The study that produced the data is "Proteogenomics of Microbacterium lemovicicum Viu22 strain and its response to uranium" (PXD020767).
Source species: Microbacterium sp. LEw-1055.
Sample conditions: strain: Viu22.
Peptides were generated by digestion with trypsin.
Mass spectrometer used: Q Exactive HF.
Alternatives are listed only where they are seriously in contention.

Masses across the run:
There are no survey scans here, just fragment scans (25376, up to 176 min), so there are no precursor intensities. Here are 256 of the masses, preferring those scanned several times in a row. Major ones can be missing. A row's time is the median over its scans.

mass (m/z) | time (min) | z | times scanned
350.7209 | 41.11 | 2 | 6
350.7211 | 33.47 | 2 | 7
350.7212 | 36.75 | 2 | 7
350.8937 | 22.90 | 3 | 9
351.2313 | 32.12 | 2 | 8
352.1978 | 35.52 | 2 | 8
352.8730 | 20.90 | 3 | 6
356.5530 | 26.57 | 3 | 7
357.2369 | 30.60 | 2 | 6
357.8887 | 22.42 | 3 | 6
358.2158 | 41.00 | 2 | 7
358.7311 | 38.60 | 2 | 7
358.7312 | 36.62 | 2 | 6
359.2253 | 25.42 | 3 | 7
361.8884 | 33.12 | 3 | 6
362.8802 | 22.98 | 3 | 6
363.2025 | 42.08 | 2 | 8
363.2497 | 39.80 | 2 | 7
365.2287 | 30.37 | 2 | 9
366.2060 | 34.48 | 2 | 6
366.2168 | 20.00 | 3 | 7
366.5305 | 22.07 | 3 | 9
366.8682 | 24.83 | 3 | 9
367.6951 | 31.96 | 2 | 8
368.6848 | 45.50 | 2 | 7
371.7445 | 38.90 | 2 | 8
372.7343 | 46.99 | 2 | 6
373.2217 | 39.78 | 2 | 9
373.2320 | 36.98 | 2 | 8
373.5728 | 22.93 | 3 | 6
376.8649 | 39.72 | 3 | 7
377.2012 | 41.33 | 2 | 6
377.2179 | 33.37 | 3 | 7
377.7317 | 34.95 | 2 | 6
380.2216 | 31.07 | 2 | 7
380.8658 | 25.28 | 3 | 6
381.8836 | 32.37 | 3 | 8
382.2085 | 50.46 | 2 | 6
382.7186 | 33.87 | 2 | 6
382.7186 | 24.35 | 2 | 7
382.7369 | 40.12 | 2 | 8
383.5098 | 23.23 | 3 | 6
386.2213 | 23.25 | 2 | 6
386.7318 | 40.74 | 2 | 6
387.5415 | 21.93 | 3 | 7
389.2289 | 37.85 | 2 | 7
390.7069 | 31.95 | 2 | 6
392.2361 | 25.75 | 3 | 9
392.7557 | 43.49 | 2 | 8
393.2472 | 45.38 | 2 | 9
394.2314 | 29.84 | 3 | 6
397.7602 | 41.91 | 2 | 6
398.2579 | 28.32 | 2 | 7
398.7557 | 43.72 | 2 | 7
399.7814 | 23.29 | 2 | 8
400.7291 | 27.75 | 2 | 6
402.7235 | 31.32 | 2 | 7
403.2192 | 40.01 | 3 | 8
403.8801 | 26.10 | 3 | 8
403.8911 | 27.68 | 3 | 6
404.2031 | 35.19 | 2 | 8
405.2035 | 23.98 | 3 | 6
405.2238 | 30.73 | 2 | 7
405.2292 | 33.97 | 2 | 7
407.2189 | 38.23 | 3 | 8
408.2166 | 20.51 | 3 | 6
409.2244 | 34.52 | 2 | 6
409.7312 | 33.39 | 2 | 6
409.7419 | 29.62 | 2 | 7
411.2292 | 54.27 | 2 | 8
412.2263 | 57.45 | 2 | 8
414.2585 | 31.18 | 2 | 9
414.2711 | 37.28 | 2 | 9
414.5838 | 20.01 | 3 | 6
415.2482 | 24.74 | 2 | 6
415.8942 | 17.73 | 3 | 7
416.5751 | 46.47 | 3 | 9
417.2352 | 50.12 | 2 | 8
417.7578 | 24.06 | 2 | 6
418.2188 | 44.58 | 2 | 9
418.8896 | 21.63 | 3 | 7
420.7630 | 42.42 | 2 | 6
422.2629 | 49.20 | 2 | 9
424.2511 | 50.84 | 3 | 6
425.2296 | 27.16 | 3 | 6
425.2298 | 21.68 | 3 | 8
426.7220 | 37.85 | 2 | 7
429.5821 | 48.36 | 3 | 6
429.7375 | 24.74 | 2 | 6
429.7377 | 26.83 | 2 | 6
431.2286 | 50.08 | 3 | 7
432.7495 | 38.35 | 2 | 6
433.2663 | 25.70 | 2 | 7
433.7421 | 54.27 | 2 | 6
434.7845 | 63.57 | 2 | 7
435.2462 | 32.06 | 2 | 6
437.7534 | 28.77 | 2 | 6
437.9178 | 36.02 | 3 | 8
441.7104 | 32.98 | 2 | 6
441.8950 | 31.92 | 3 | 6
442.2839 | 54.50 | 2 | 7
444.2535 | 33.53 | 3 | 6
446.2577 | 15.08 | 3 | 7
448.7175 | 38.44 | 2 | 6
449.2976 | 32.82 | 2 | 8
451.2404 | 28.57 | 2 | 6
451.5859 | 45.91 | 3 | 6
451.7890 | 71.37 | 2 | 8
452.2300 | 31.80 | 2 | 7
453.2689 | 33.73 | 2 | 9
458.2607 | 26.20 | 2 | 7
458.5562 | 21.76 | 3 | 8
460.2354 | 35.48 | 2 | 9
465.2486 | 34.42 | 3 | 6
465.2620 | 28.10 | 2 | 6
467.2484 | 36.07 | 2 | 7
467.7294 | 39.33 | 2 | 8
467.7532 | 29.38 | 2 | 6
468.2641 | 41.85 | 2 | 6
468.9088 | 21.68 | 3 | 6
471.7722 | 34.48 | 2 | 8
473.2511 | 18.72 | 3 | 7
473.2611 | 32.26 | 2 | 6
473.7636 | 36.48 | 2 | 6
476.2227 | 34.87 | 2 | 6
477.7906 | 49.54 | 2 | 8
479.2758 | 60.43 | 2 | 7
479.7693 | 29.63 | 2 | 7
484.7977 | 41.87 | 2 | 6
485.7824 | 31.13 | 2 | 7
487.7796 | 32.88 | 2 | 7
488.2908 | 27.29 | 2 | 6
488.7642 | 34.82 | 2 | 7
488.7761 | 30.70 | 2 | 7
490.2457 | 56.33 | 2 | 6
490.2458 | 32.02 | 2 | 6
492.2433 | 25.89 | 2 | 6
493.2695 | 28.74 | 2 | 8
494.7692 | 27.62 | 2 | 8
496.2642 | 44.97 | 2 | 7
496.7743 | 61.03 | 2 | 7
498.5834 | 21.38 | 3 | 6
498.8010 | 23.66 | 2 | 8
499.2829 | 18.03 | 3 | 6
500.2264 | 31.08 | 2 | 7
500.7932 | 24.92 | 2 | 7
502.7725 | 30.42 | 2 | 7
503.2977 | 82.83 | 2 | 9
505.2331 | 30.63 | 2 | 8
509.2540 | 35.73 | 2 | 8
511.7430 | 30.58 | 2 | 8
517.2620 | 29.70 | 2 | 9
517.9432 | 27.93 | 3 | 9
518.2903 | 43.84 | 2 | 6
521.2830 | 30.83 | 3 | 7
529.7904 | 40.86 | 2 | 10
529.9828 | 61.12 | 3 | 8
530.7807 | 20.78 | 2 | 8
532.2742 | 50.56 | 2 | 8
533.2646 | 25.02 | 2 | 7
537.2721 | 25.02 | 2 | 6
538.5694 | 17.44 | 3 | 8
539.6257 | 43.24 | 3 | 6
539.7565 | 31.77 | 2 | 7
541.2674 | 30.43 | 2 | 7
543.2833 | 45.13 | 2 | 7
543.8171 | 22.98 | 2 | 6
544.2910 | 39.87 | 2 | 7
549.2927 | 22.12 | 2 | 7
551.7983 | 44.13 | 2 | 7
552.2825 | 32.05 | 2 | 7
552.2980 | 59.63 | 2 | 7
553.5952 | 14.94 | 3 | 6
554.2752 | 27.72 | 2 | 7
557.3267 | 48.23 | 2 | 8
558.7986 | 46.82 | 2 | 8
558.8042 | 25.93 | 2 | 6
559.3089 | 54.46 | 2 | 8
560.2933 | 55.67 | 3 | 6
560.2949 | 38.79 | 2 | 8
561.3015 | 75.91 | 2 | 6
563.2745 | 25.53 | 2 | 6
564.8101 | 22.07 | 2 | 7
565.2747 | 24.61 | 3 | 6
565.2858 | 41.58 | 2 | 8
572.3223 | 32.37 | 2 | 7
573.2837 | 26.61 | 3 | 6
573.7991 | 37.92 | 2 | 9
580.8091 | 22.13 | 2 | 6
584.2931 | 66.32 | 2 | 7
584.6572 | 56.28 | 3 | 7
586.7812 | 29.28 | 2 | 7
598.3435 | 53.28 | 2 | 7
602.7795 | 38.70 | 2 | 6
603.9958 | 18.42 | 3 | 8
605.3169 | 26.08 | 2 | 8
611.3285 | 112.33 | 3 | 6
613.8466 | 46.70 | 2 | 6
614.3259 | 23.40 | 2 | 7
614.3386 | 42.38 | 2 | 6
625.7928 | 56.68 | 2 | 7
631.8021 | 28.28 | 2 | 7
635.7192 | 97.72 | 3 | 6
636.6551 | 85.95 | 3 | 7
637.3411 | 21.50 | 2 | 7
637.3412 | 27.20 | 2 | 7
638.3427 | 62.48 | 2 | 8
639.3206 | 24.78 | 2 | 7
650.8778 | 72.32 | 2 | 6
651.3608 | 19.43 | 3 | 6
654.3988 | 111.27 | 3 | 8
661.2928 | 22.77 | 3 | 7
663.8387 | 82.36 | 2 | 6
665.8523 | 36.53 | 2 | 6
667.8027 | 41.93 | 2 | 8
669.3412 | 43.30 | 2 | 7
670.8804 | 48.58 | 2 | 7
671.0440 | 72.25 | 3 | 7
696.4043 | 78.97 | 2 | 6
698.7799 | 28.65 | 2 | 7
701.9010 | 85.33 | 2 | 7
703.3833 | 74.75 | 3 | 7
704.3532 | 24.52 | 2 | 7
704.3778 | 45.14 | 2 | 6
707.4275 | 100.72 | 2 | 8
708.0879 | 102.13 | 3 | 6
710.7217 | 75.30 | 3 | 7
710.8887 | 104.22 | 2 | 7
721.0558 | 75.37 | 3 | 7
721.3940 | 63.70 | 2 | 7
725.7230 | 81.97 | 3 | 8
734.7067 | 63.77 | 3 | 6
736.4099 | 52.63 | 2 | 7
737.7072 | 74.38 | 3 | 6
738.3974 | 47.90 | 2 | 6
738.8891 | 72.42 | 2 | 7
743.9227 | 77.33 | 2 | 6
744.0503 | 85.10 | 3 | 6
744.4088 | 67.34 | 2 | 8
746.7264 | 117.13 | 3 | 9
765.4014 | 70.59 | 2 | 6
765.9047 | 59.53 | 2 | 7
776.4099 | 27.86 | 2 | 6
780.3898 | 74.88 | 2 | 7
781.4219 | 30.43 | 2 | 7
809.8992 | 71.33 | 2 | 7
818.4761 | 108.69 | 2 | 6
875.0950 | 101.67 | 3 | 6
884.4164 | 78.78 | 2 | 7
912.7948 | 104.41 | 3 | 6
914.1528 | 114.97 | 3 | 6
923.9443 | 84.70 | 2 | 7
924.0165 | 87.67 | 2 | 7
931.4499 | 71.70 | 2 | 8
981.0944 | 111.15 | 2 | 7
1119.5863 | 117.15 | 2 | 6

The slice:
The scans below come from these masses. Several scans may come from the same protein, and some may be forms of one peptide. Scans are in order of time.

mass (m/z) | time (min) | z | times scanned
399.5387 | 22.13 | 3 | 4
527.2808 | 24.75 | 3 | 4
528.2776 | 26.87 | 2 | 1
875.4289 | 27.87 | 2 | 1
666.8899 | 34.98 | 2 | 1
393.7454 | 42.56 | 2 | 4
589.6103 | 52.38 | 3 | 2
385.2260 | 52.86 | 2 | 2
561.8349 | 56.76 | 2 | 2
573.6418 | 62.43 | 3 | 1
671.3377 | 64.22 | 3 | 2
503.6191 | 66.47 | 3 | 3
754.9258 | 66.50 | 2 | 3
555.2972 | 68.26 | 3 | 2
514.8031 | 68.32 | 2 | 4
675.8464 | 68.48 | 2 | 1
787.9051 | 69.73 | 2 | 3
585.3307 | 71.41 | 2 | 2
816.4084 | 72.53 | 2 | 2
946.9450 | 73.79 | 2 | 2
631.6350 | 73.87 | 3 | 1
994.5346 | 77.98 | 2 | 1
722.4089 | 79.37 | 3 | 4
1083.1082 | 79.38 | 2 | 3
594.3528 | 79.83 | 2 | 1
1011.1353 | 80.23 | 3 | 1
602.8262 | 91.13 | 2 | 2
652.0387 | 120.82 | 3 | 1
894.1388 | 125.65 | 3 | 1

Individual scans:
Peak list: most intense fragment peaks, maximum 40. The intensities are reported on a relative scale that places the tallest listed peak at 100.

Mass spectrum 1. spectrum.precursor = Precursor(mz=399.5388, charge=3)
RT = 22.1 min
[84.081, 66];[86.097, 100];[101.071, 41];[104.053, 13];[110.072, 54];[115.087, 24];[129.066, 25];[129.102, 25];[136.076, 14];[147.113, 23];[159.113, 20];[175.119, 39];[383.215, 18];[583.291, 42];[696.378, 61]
Proposed peptide: AGDASVLAEHAR
Certainty: strong
Peaks accounted for:
86.10 → imm L/I
696.38 → y6
110.07 → imm H
583.29 → y5
101.07 → a2
175.12 → y1
129.07 → b2
383.22 → y3

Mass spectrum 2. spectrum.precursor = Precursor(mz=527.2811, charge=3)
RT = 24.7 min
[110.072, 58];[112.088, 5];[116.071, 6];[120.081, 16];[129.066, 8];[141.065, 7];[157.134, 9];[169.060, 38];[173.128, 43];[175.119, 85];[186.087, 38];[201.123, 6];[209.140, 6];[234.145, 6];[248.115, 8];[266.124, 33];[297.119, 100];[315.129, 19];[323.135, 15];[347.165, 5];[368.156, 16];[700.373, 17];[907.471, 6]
Proposed peptide: none found

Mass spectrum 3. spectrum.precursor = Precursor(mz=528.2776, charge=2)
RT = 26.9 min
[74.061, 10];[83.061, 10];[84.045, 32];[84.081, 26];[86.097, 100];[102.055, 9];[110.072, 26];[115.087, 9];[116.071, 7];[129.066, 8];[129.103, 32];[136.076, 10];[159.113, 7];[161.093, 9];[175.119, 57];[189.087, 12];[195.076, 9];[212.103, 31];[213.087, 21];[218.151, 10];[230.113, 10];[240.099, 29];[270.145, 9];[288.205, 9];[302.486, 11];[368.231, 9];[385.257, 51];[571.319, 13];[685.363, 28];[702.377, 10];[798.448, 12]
Proposed peptide: QELNGEPIR
Certainty: very strong
Source protein: SDR family oxidoreductase (NMQ05_11115, A0ACD4B2B6, Microbacterium maritypicum)
Peaks accounted for:
86.10 → imm L/I
175.12 → y1
385.26 → y3
84.05 → imm E-18
240.10 → b2-18
685.36 → y6
571.32 → y5
798.45 → y7
230.11 → a2
368.23 → y3-17
102.06 → imm E
288.21 → y2

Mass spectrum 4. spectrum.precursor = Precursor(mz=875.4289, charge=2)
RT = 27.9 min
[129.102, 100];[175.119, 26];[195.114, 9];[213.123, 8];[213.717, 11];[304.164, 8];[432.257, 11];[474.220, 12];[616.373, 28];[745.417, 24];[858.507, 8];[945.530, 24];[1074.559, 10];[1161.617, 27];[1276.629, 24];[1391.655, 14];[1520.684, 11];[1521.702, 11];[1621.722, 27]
Proposed peptide: KTEDDSESIEALKER
Certainty: very strong
Source protein: dUTPase (NS220_14760, A0A147F597, Microbacterium testaceum)
Peaks accounted for:
616.37 → y5
1161.62 → y10
175.12 → y1
945.53 → y8
1276.63 → y11
745.42 → y6
1391.66 → y12
474.22 → b4
432.26 → y3
1520.68 → y13
1074.56 → y9
858.51 → y7
304.16 → y2
213.12 → b2-17

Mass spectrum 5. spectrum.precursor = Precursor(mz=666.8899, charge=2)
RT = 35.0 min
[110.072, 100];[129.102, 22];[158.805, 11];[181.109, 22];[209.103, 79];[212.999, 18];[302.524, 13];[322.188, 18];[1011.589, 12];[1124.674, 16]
Proposed peptide: HALVVTRPAVAGAA
Certainty: weak
Peaks accounted for:
110.07 → imm H
209.10 → b2
181.11 → a2
322.19 → b3
1124.67 → y12
1011.59 → y11

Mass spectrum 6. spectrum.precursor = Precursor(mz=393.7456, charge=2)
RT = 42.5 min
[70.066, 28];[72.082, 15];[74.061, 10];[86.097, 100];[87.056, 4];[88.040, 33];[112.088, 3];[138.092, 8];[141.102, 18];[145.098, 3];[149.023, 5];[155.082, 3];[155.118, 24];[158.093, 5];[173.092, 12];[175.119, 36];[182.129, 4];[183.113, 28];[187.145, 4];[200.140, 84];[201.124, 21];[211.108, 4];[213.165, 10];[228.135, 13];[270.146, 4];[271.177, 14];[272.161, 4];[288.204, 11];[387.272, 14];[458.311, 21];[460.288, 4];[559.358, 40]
Proposed peptide: NLTAVLR
Certainty: very strong
Peaks accounted for:
86.10 → imm L/I
200.14 → a2
559.36 → y5
175.12 → y1
458.31 → y4
72.08 → imm V
387.27 → y3
271.18 → y2-17
228.14 → b2
173.09 → int. TA
288.20 → y2
74.06 → imm T
158.09 → y1-17
272.16 → int. TAV
87.06 → a1
211.11 → b2-17
112.09 → imm R-17
155.08 → int. TA-18
145.10 → int. TA-28

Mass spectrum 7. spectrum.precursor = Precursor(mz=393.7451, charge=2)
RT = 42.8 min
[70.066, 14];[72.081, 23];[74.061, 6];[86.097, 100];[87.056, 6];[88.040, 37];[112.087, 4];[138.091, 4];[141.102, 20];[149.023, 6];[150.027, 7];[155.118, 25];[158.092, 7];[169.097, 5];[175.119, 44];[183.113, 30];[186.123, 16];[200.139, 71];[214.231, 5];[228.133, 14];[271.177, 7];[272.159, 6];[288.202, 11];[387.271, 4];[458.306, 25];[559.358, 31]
The same precursor as scan 6 and at about the same time. The peaks in common include scan 6's b2, y1, y2, y3, y4 and y5.
Proposed peptide: NLTAVLR
Certainty: very strong
Peaks accounted for:
86.10 → imm L/I
200.14 → a2
175.12 → y1
559.36 → y5
458.31 → y4
72.08 → imm V
228.13 → b2
288.20 → y2
158.09 → y1-17
271.18 → y2-17
87.06 → a1
74.06 → imm T
272.16 → int. TAV
112.09 → imm R-17
387.27 → y3

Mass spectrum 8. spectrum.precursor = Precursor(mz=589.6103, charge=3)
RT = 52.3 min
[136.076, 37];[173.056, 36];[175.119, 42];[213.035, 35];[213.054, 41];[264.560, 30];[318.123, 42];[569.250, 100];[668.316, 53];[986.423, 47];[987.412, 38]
Proposed peptide: DGAGLRDGDEIVAYC[+57.0215]R
Certainty: strong
Peaks accounted for:
569.25 → y4
668.32 → y5
986.42 → b10
175.12 → y1
318.12 → y2-17
136.08 → imm Y
173.06 → b2

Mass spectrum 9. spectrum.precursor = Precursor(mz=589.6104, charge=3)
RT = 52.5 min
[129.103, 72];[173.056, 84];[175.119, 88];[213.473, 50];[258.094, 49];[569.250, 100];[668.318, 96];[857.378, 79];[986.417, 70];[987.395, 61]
Same precursor as scan 8 and at about the same time. The peaks in common include scan 8's b2, b10, y1, y4 and y5.
Proposed peptide: DGAGLRDGDEIVAYC[+57.0215]R
Certainty: strong
Peaks accounted for:
569.25 → y4
668.32 → y5
175.12 → y1
173.06 → b2
857.38 → b9
986.42 → b10

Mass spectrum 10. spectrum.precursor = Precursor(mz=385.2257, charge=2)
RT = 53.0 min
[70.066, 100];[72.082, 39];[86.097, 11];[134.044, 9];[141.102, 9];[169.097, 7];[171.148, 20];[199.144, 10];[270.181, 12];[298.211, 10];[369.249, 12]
Proposed peptide: VVVAVPAD
Certainty: very strong
Peaks accounted for:
70.07 → imm P
72.08 → imm V
171.15 → a2
369.25 → b4
270.18 → int. VVA
199.14 → b2
298.21 → b3
141.10 → int. PA-28
134.04 → y1
169.10 → int. PA

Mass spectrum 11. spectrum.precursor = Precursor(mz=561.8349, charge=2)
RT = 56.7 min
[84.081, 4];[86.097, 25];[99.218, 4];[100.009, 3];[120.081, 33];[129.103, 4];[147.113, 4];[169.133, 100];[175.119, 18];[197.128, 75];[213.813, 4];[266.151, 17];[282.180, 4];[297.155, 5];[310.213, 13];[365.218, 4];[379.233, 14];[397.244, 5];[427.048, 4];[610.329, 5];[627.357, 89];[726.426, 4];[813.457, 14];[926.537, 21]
Proposed peptide: PVLSVPGAAVGR
Certainty: strong
Source protein: Small ribosomal subunit protein uS9 (rpsI, A0A147EV43, Microbacterium testaceum)
Peaks accounted for:
169.13 → a2
627.36 → y7
197.13 → b2
86.10 → imm L/I
926.54 → y10
175.12 → y1
379.23 → b4-18
813.46 → y9
310.21 → b3
297.16 → int. PGAA
397.24 → b4
610.33 → y7-17
726.43 → y8

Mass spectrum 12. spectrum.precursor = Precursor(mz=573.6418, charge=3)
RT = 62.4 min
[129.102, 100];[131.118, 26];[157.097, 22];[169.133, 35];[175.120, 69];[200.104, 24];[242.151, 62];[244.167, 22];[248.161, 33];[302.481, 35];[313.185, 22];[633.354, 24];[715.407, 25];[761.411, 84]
Proposed peptide: LQAAGVSAM[+15.9949]IGAAASGVTK
Certainty: strong
Peaks accounted for:
129.10 → y1-18
761.41 → y9
242.15 → b2
248.16 → y2
633.35 → y7
200.10 → int. AAG
313.19 → b3

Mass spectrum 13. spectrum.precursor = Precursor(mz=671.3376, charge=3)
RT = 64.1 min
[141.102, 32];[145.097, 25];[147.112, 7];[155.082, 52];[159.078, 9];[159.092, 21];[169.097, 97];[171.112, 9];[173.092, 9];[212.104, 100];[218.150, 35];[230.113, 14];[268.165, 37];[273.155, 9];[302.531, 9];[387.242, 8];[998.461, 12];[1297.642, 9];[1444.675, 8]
Proposed peptide: ATGAPAVFWLDADRAHDAK
Certainty: strong
Peaks accounted for:
212.10 → b3-18
169.10 → int. AP
155.08 → b2-18
268.17 → int. PAV
218.15 → y2
141.10 → int. AP-28
145.10 → a2
159.09 → imm W
230.11 → b3
998.46 → y9
159.08 → int. TG
1297.64 → y11
171.11 → int. AV
173.09 → b2
1444.68 → y12
147.11 → y1

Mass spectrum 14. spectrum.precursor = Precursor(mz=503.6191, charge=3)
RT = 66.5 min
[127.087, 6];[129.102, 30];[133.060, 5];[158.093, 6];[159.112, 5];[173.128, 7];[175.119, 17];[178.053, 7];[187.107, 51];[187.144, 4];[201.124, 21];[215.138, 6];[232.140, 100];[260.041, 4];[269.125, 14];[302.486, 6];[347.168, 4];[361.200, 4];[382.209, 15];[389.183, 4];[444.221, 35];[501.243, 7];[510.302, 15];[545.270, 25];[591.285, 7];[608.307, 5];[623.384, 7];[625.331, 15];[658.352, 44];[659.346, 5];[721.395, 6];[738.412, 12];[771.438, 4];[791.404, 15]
Proposed peptide: DIKPGNLLITPDGR
Certainty: very strong
Source protein: non-specific serine/threonine protein kinase (DC432_03965, A0A2T7WVB1, Microbacterium testaceum)
Peaks accounted for:
232.14 → y2
658.35 → y6
444.22 → y4
545.27 → y5
201.12 → a2
175.12 → y1
625.33 → b6
382.21 → int. PGNL
269.13 → int. PGN
738.41 → b7
215.14 → int. IT
721.40 → b7-17
158.09 → y1-17
608.31 → b6-17
347.17 → y3
361.20 → b7-17^2
187.14 → int. IT-28
771.44 → y7

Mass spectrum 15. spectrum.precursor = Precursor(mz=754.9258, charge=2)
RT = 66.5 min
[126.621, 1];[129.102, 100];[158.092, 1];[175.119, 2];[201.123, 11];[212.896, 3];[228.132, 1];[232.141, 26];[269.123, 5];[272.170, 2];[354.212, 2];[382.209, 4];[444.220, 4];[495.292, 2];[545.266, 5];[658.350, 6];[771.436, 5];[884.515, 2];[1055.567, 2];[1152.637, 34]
Same neutral mass as scan 14, in a different charge state and at about the same time. Recurring here: that scan's y1, y2, y4, y5, y6 and y7.
Proposed peptide: DIKPGNLLITPDGR
Certainty: very strong
Source protein: non-specific serine/threonine protein kinase (DC432_03965, A0A2T7WVB1, Microbacterium testaceum)
Peaks accounted for:
1152.64 → y11
232.14 → y2
201.12 → a2
658.35 → y6
771.44 → y7
269.12 → int. PGN
545.27 → y5
444.22 → y4
382.21 → int. PGNL
884.52 → y8
495.29 → int. PGNLL
1055.57 → y10
175.12 → y1
158.09 → y1-17
228.13 → int. NL

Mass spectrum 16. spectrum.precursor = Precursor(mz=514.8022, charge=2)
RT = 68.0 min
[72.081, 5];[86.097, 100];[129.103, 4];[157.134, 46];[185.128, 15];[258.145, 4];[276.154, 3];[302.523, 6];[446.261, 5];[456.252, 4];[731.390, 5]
Proposed peptide: ALIGDLGIEK
Certainty: strong
Peaks accounted for:
86.10 → imm L/I
157.13 → a2
185.13 → b2
731.39 → y7
446.26 → y4
129.10 → y1-18
258.15 → y2-18
276.15 → y2

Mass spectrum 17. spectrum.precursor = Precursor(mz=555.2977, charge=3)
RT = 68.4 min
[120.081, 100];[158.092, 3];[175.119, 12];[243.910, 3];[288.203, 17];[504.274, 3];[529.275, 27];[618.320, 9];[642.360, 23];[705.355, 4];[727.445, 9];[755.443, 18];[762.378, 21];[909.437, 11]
Proposed peptide: GTRVDLLFGSNSELR
Certainty: very strong
Peaks accounted for:
120.08 → imm F
529.28 → b5
642.36 → b6
762.38 → y7
755.44 → b7
288.20 → y2
175.12 → y1
909.44 → y8
618.32 → y5
727.45 → a7
705.36 → y6
158.09 → b3^2
504.27 → y4

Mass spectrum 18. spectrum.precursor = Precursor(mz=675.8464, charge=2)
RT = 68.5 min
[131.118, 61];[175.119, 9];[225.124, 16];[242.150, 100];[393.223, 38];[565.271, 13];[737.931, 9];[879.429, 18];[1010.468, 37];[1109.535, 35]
Proposed peptide: LQVMSQVGDFAR
Certainty: very strong
Peaks accounted for:
242.15 → b2
393.22 → y3
1010.47 → y9
1109.54 → y10
879.43 → y8
225.12 → b2-17
565.27 → y5
175.12 → y1

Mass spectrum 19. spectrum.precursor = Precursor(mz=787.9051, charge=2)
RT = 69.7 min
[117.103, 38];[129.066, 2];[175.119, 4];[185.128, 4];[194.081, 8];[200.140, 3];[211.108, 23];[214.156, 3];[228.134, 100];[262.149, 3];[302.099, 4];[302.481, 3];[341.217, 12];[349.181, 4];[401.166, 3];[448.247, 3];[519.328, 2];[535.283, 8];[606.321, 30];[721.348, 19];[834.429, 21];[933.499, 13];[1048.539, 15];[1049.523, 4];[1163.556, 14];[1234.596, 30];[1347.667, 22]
Proposed peptide: VQIADDVIDASVSSR
Certainty: very strong
Peaks accounted for:
228.13 → b2
606.32 → y6
1234.60 → y12
211.11 → b2-17
1347.67 → y13
834.43 → y8
721.35 → y7
1163.56 → y11
933.50 → y9
341.22 → b3
535.28 → y5
349.18 → y3
175.12 → y1
302.10 → int. ADD
185.13 → int. IA
448.25 → y4
262.15 → y2
200.14 → a2
401.17 → int. ADDV

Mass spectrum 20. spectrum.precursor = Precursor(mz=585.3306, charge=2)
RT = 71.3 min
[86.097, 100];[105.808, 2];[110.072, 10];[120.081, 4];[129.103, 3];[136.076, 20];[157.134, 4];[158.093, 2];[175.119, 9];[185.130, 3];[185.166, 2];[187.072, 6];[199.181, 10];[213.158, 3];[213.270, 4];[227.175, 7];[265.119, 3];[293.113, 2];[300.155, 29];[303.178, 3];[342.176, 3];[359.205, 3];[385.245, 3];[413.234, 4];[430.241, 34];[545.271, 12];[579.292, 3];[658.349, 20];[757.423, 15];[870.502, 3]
Proposed peptide: ADLLVLDAPSR
Certainty: very strong
Peaks accounted for:
86.10 → imm L/I
430.24 → y4
300.16 → b3
658.35 → y6
757.42 → y7
545.27 → y5
199.18 → int. LL-28
175.12 → y1
227.18 → int. LL
187.07 → b2
413.23 → b4
342.18 → y3-17
870.50 → y8
385.25 → a4
213.16 → int. LV
359.21 → y3
185.17 → int. LV-28
158.09 → y1-17

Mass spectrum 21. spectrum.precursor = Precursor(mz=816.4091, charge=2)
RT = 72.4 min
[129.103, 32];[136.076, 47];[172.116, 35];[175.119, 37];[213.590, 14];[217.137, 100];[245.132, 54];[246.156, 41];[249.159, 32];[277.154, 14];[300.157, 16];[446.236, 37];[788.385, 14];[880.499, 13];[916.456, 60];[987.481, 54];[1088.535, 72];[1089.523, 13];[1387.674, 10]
Proposed peptide: MLADLTAGAVQDAEAR
Certainty: very strong
Peaks accounted for:
217.14 → a2
1088.54 → y11
916.46 → y9
245.13 → b2
987.48 → y10
246.16 → y2
446.24 → y4
175.12 → y1
300.16 → int. LAD
788.39 → y7
1387.67 → y14

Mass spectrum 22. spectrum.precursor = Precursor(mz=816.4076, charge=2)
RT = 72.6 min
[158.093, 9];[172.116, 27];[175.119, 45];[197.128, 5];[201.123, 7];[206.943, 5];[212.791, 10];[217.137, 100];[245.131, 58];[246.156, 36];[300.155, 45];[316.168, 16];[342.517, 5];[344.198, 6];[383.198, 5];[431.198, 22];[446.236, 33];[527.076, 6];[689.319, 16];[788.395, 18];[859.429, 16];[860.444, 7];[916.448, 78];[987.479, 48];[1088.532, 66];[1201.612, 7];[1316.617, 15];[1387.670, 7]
The same precursor as scan 21 and at about the same time. Shared peaks include that scan's y1, y2, y4, y7, y9, y10, y11 and y14.
Proposed peptide: MLADLTAGAVQDAEAR
Certainty: very strong
Peaks accounted for:
217.14 → a2
916.45 → y9
1088.53 → y11
245.13 → b2
987.48 → y10
300.16 → int. LAD
175.12 → y1
246.16 → y2
446.24 → y4
431.20 → b4
788.40 → y7
689.32 → y6
859.43 → y8
316.17 → b3
158.09 → y1-17
1201.61 → y12
1387.67 → y14

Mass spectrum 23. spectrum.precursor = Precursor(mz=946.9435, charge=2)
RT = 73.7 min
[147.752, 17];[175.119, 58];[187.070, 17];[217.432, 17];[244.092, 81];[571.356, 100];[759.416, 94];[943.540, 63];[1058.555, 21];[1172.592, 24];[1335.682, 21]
Proposed peptide: ADGADQYNDALGMPTVVR
Certainty: very strong
Peaks accounted for:
571.36 → y5
759.42 → y7
244.09 → b3
943.54 → y9
175.12 → y1
1172.59 → y11
1058.56 → y10
1335.68 → y12
187.07 → b2

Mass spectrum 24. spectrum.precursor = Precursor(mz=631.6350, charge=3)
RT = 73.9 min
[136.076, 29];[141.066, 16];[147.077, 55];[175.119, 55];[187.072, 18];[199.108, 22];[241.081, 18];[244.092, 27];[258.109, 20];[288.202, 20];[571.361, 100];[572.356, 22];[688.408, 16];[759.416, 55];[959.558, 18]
The same neutral mass as scan 23, in a different charge state and at about the same time. The peaks in common include that scan's b2, b3, y1, y5 and y7.
Proposed peptide: ADGADQYNDALGMPTVVR
Certainty: strong
Peaks accounted for:
571.36 → y5
759.42 → y7
175.12 → y1
136.08 → imm Y
244.09 → b3
199.11 → int. PT
187.07 → b2

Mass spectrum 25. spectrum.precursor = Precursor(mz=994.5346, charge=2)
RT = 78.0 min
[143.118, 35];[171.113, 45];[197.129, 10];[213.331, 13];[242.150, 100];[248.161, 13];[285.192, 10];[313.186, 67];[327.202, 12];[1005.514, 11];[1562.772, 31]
Proposed peptide: AVAAISDELLNSAKEVETK
Certainty: strong
Peaks accounted for:
242.15 → b3
313.19 → b4
171.11 → b2
143.12 → a2
1562.77 → y14
248.16 → y2
1005.51 → y9
285.19 → a4

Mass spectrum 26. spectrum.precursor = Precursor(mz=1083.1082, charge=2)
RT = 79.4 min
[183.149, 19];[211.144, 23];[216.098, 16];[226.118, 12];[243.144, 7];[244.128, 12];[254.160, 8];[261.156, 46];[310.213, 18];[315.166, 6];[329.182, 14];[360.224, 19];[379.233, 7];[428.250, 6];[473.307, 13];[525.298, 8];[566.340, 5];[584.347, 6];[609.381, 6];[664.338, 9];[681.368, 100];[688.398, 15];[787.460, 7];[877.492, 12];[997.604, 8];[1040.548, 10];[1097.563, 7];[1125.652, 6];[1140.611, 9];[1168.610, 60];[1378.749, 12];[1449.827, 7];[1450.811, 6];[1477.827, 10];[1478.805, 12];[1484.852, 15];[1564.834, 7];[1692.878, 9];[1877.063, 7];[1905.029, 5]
Proposed peptide: RPVVNDPVYGAPIVSQLVNK
Certainty: very strong
Peaks accounted for:
681.37 → b6
1168.61 → b11
261.16 → y2
211.14 → int. PI
183.15 → int. PI-28
360.22 → y3
310.21 → int. PIV
216.10 → int. SQ
1484.85 → y14
688.40 → y6
329.18 → int. SQL
473.31 → y4
226.12 → int. GAP
244.13 → y2-17
1378.75 → b13
877.49 → b8
1477.83 → b14
1040.55 → b9
1140.61 → a11
664.34 → b6-17
1692.88 → b16
997.60 → y9
254.16 → b2
1877.06 → a18
787.46 → y7
1449.83 → a14
1564.83 → b15
243.14 → y2-18
1097.56 → b10
428.25 → int. IVSQ
315.17 → int. VSQ
584.35 → y5-17
1125.65 → y11
566.34 → b5
1905.03 → b18

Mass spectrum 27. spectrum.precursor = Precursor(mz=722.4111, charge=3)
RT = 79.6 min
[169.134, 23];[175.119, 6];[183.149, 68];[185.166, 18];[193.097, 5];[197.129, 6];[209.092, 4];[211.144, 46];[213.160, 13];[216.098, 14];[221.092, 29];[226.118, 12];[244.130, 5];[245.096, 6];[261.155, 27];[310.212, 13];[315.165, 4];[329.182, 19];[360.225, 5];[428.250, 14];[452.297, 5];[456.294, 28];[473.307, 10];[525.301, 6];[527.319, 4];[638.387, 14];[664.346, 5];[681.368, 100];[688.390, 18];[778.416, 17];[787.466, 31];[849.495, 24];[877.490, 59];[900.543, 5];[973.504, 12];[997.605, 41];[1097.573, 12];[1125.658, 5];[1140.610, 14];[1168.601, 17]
Same neutral mass as scan 26, in a different charge state and at about the same time. Shared peaks include that scan's b11, y2, y3, y4, y6, y7, y9 and y11.
Proposed peptide: RPVVNDPVYGAPIVSQLVNK
Certainty: very strong
Peaks accounted for:
681.37 → b6
183.15 → int. PI-28
877.49 → b8
211.14 → int. PI
997.61 → y9
787.47 → y7
221.09 → int. YG
261.16 → y2
849.50 → a8
169.13 → int. PV-28
329.18 → int. SQL
185.17 → int. IV-28
688.39 → y6
778.42 → b7
1168.60 → b11
216.10 → int. SQ
428.25 → int. IVSQ
638.39 → int. PIVSQL
1140.61 → a11
213.16 → int. IV
310.21 → int. PIV
1097.57 → b10
226.12 → int. GAP
473.31 → y4
525.30 → int. PIVSQ
197.13 → int. PV
900.54 → y8
664.35 → b6-17
360.23 → y3
452.30 → b4
1125.66 → y11
193.10 → int. YG-28
244.13 → y2-17
315.17 → int. VSQ

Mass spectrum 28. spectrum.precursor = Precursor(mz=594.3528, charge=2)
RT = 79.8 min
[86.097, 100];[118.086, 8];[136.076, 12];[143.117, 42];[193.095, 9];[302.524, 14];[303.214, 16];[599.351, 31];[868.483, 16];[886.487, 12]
Proposed peptide: RIESIVSTLAV
Certainty: strong
Peaks accounted for:
86.10 → imm L/I
599.35 → b5
868.48 → b8-18
886.49 → b8
118.09 → y1

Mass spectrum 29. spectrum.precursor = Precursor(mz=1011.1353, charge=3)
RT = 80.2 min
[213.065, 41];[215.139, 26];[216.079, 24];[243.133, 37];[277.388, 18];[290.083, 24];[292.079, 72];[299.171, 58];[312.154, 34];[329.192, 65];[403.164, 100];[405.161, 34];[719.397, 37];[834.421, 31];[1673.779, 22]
Proposed peptide: LEC[+57.0215]MIAPTQEGGIYYTGPTDDFSRPGR
Certainty: weak
Source protein: a variant or close relative of DUF885 domain-containing protein (DC432_09140, A0A2T7WIQ5, Microbacterium testaceum), if the peptide is right
Peaks accounted for:
403.16 → b3
292.08 → int. C[+57.0215]M
329.19 → y3
243.13 → b2
719.40 → y6
405.16 → int. C[+57.0215]MI
834.42 → y7
215.14 → a2

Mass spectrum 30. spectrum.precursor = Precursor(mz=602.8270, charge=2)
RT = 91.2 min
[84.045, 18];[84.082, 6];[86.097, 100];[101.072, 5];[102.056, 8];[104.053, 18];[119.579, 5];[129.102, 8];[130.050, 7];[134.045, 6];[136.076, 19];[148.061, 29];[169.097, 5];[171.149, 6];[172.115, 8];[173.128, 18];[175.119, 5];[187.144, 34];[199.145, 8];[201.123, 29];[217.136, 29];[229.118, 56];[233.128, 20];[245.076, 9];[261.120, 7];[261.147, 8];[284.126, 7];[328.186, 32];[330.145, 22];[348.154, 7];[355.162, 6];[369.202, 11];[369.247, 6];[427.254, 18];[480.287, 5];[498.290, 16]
Proposed peptide: VEVVVAPYSLE
Certainty: very strong
Peaks accounted for:
86.10 → imm L/I
229.12 → b2
328.19 → b3
201.12 → a2
148.06 → y1
330.15 → int. PYS-18
136.08 → imm Y
84.05 → imm E-18
427.25 → b4
199.15 → int. VV
261.15 → y2
102.06 → imm E
130.05 → y1-18
348.15 → int. PYS
171.15 → int. VV-28
369.25 → int. VVVA
169.10 → int. AP

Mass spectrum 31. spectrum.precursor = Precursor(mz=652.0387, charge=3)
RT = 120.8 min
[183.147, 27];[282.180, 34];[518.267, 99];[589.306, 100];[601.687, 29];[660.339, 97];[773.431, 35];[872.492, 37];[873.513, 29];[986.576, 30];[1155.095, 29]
Proposed peptide: SDITATPLAVIVLAAGQGTR
Certainty: strong
Peaks accounted for:
589.31 → y6
518.27 → y5
660.34 → y7
872.49 → y9
773.43 → y8
282.18 → int. PLA

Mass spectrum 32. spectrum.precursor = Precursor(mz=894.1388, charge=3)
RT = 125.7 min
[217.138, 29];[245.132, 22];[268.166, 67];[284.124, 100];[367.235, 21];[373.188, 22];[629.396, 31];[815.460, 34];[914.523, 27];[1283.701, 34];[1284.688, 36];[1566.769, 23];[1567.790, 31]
Proposed peptide: MIQFEVPAVVPADPSANVADLLVER
Certainty: strong
Peaks accounted for:
284.12 → int. PAD
268.17 → int. VPA
1283.70 → y12
815.46 → y7
629.40 → y5
217.14 → a2
914.52 → y8
245.13 → b2
373.19 → b3
367.24 → int. VPAV

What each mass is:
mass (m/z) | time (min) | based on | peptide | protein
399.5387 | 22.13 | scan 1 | AGDASVLAEHAR | -
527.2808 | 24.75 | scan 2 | unlabelled | -
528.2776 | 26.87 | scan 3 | QELNGEPIR | SDR family oxidoreductase (A0ACD4B2B6)
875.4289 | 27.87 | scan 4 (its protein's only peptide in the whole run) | KTEDDSESIEALKER | dUTPase (A0A147F597) (rests on one peptide)
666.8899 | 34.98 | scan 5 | HALVVTRPAVAGAA (uncertain) | -
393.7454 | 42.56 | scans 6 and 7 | NLTAVLR | -
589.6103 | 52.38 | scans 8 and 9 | DGAGLRDGDEIVAYC[+57.0215]R | -
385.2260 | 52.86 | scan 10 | VVVAVPAD | -
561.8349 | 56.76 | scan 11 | PVLSVPGAAVGR | rpsI
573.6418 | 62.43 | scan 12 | LQAAGVSAM[+15.9949]IGAAASGVTK | -
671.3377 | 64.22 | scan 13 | ATGAPAVFWLDADRAHDAK | -
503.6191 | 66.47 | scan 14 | DIKPGNLLITPDGR | non-specific serine/threonine protein kinase (A0A2T7WVB1)
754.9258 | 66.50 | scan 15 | DIKPGNLLITPDGR | non-specific serine/threonine protein kinase (A0A2T7WVB1)
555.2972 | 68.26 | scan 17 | GTRVDLLFGSNSELR | -
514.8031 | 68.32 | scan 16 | ALIGDLGIEK | -
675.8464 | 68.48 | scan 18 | LQVMSQVGDFAR | -
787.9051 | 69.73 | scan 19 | VQIADDVIDASVSSR | -
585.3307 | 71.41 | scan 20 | ADLLVLDAPSR | -
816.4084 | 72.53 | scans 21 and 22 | MLADLTAGAVQDAEAR | -
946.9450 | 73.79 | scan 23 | ADGADQYNDALGMPTVVR | -
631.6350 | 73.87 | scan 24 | ADGADQYNDALGMPTVVR | -
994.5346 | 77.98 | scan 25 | AVAAISDELLNSAKEVETK | -
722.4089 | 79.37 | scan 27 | RPVVNDPVYGAPIVSQLVNK | -
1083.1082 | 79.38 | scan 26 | RPVVNDPVYGAPIVSQLVNK | -
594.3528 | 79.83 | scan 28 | RIESIVSTLAV | -
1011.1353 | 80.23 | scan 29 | LEC[+57.0215]MIAPTQEGGIYYTGPTDDFSRPGR (uncertain) | a variant or close relative of DUF885 domain-containing protein (A0A2T7WIQ5), if the peptide is right
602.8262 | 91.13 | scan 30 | VEVVVAPYSLE | -
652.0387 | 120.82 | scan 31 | SDITATPLAVIVLAAGQGTR | -
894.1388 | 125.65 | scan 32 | MIQFEVPAVVPADPSANVADLLVER | -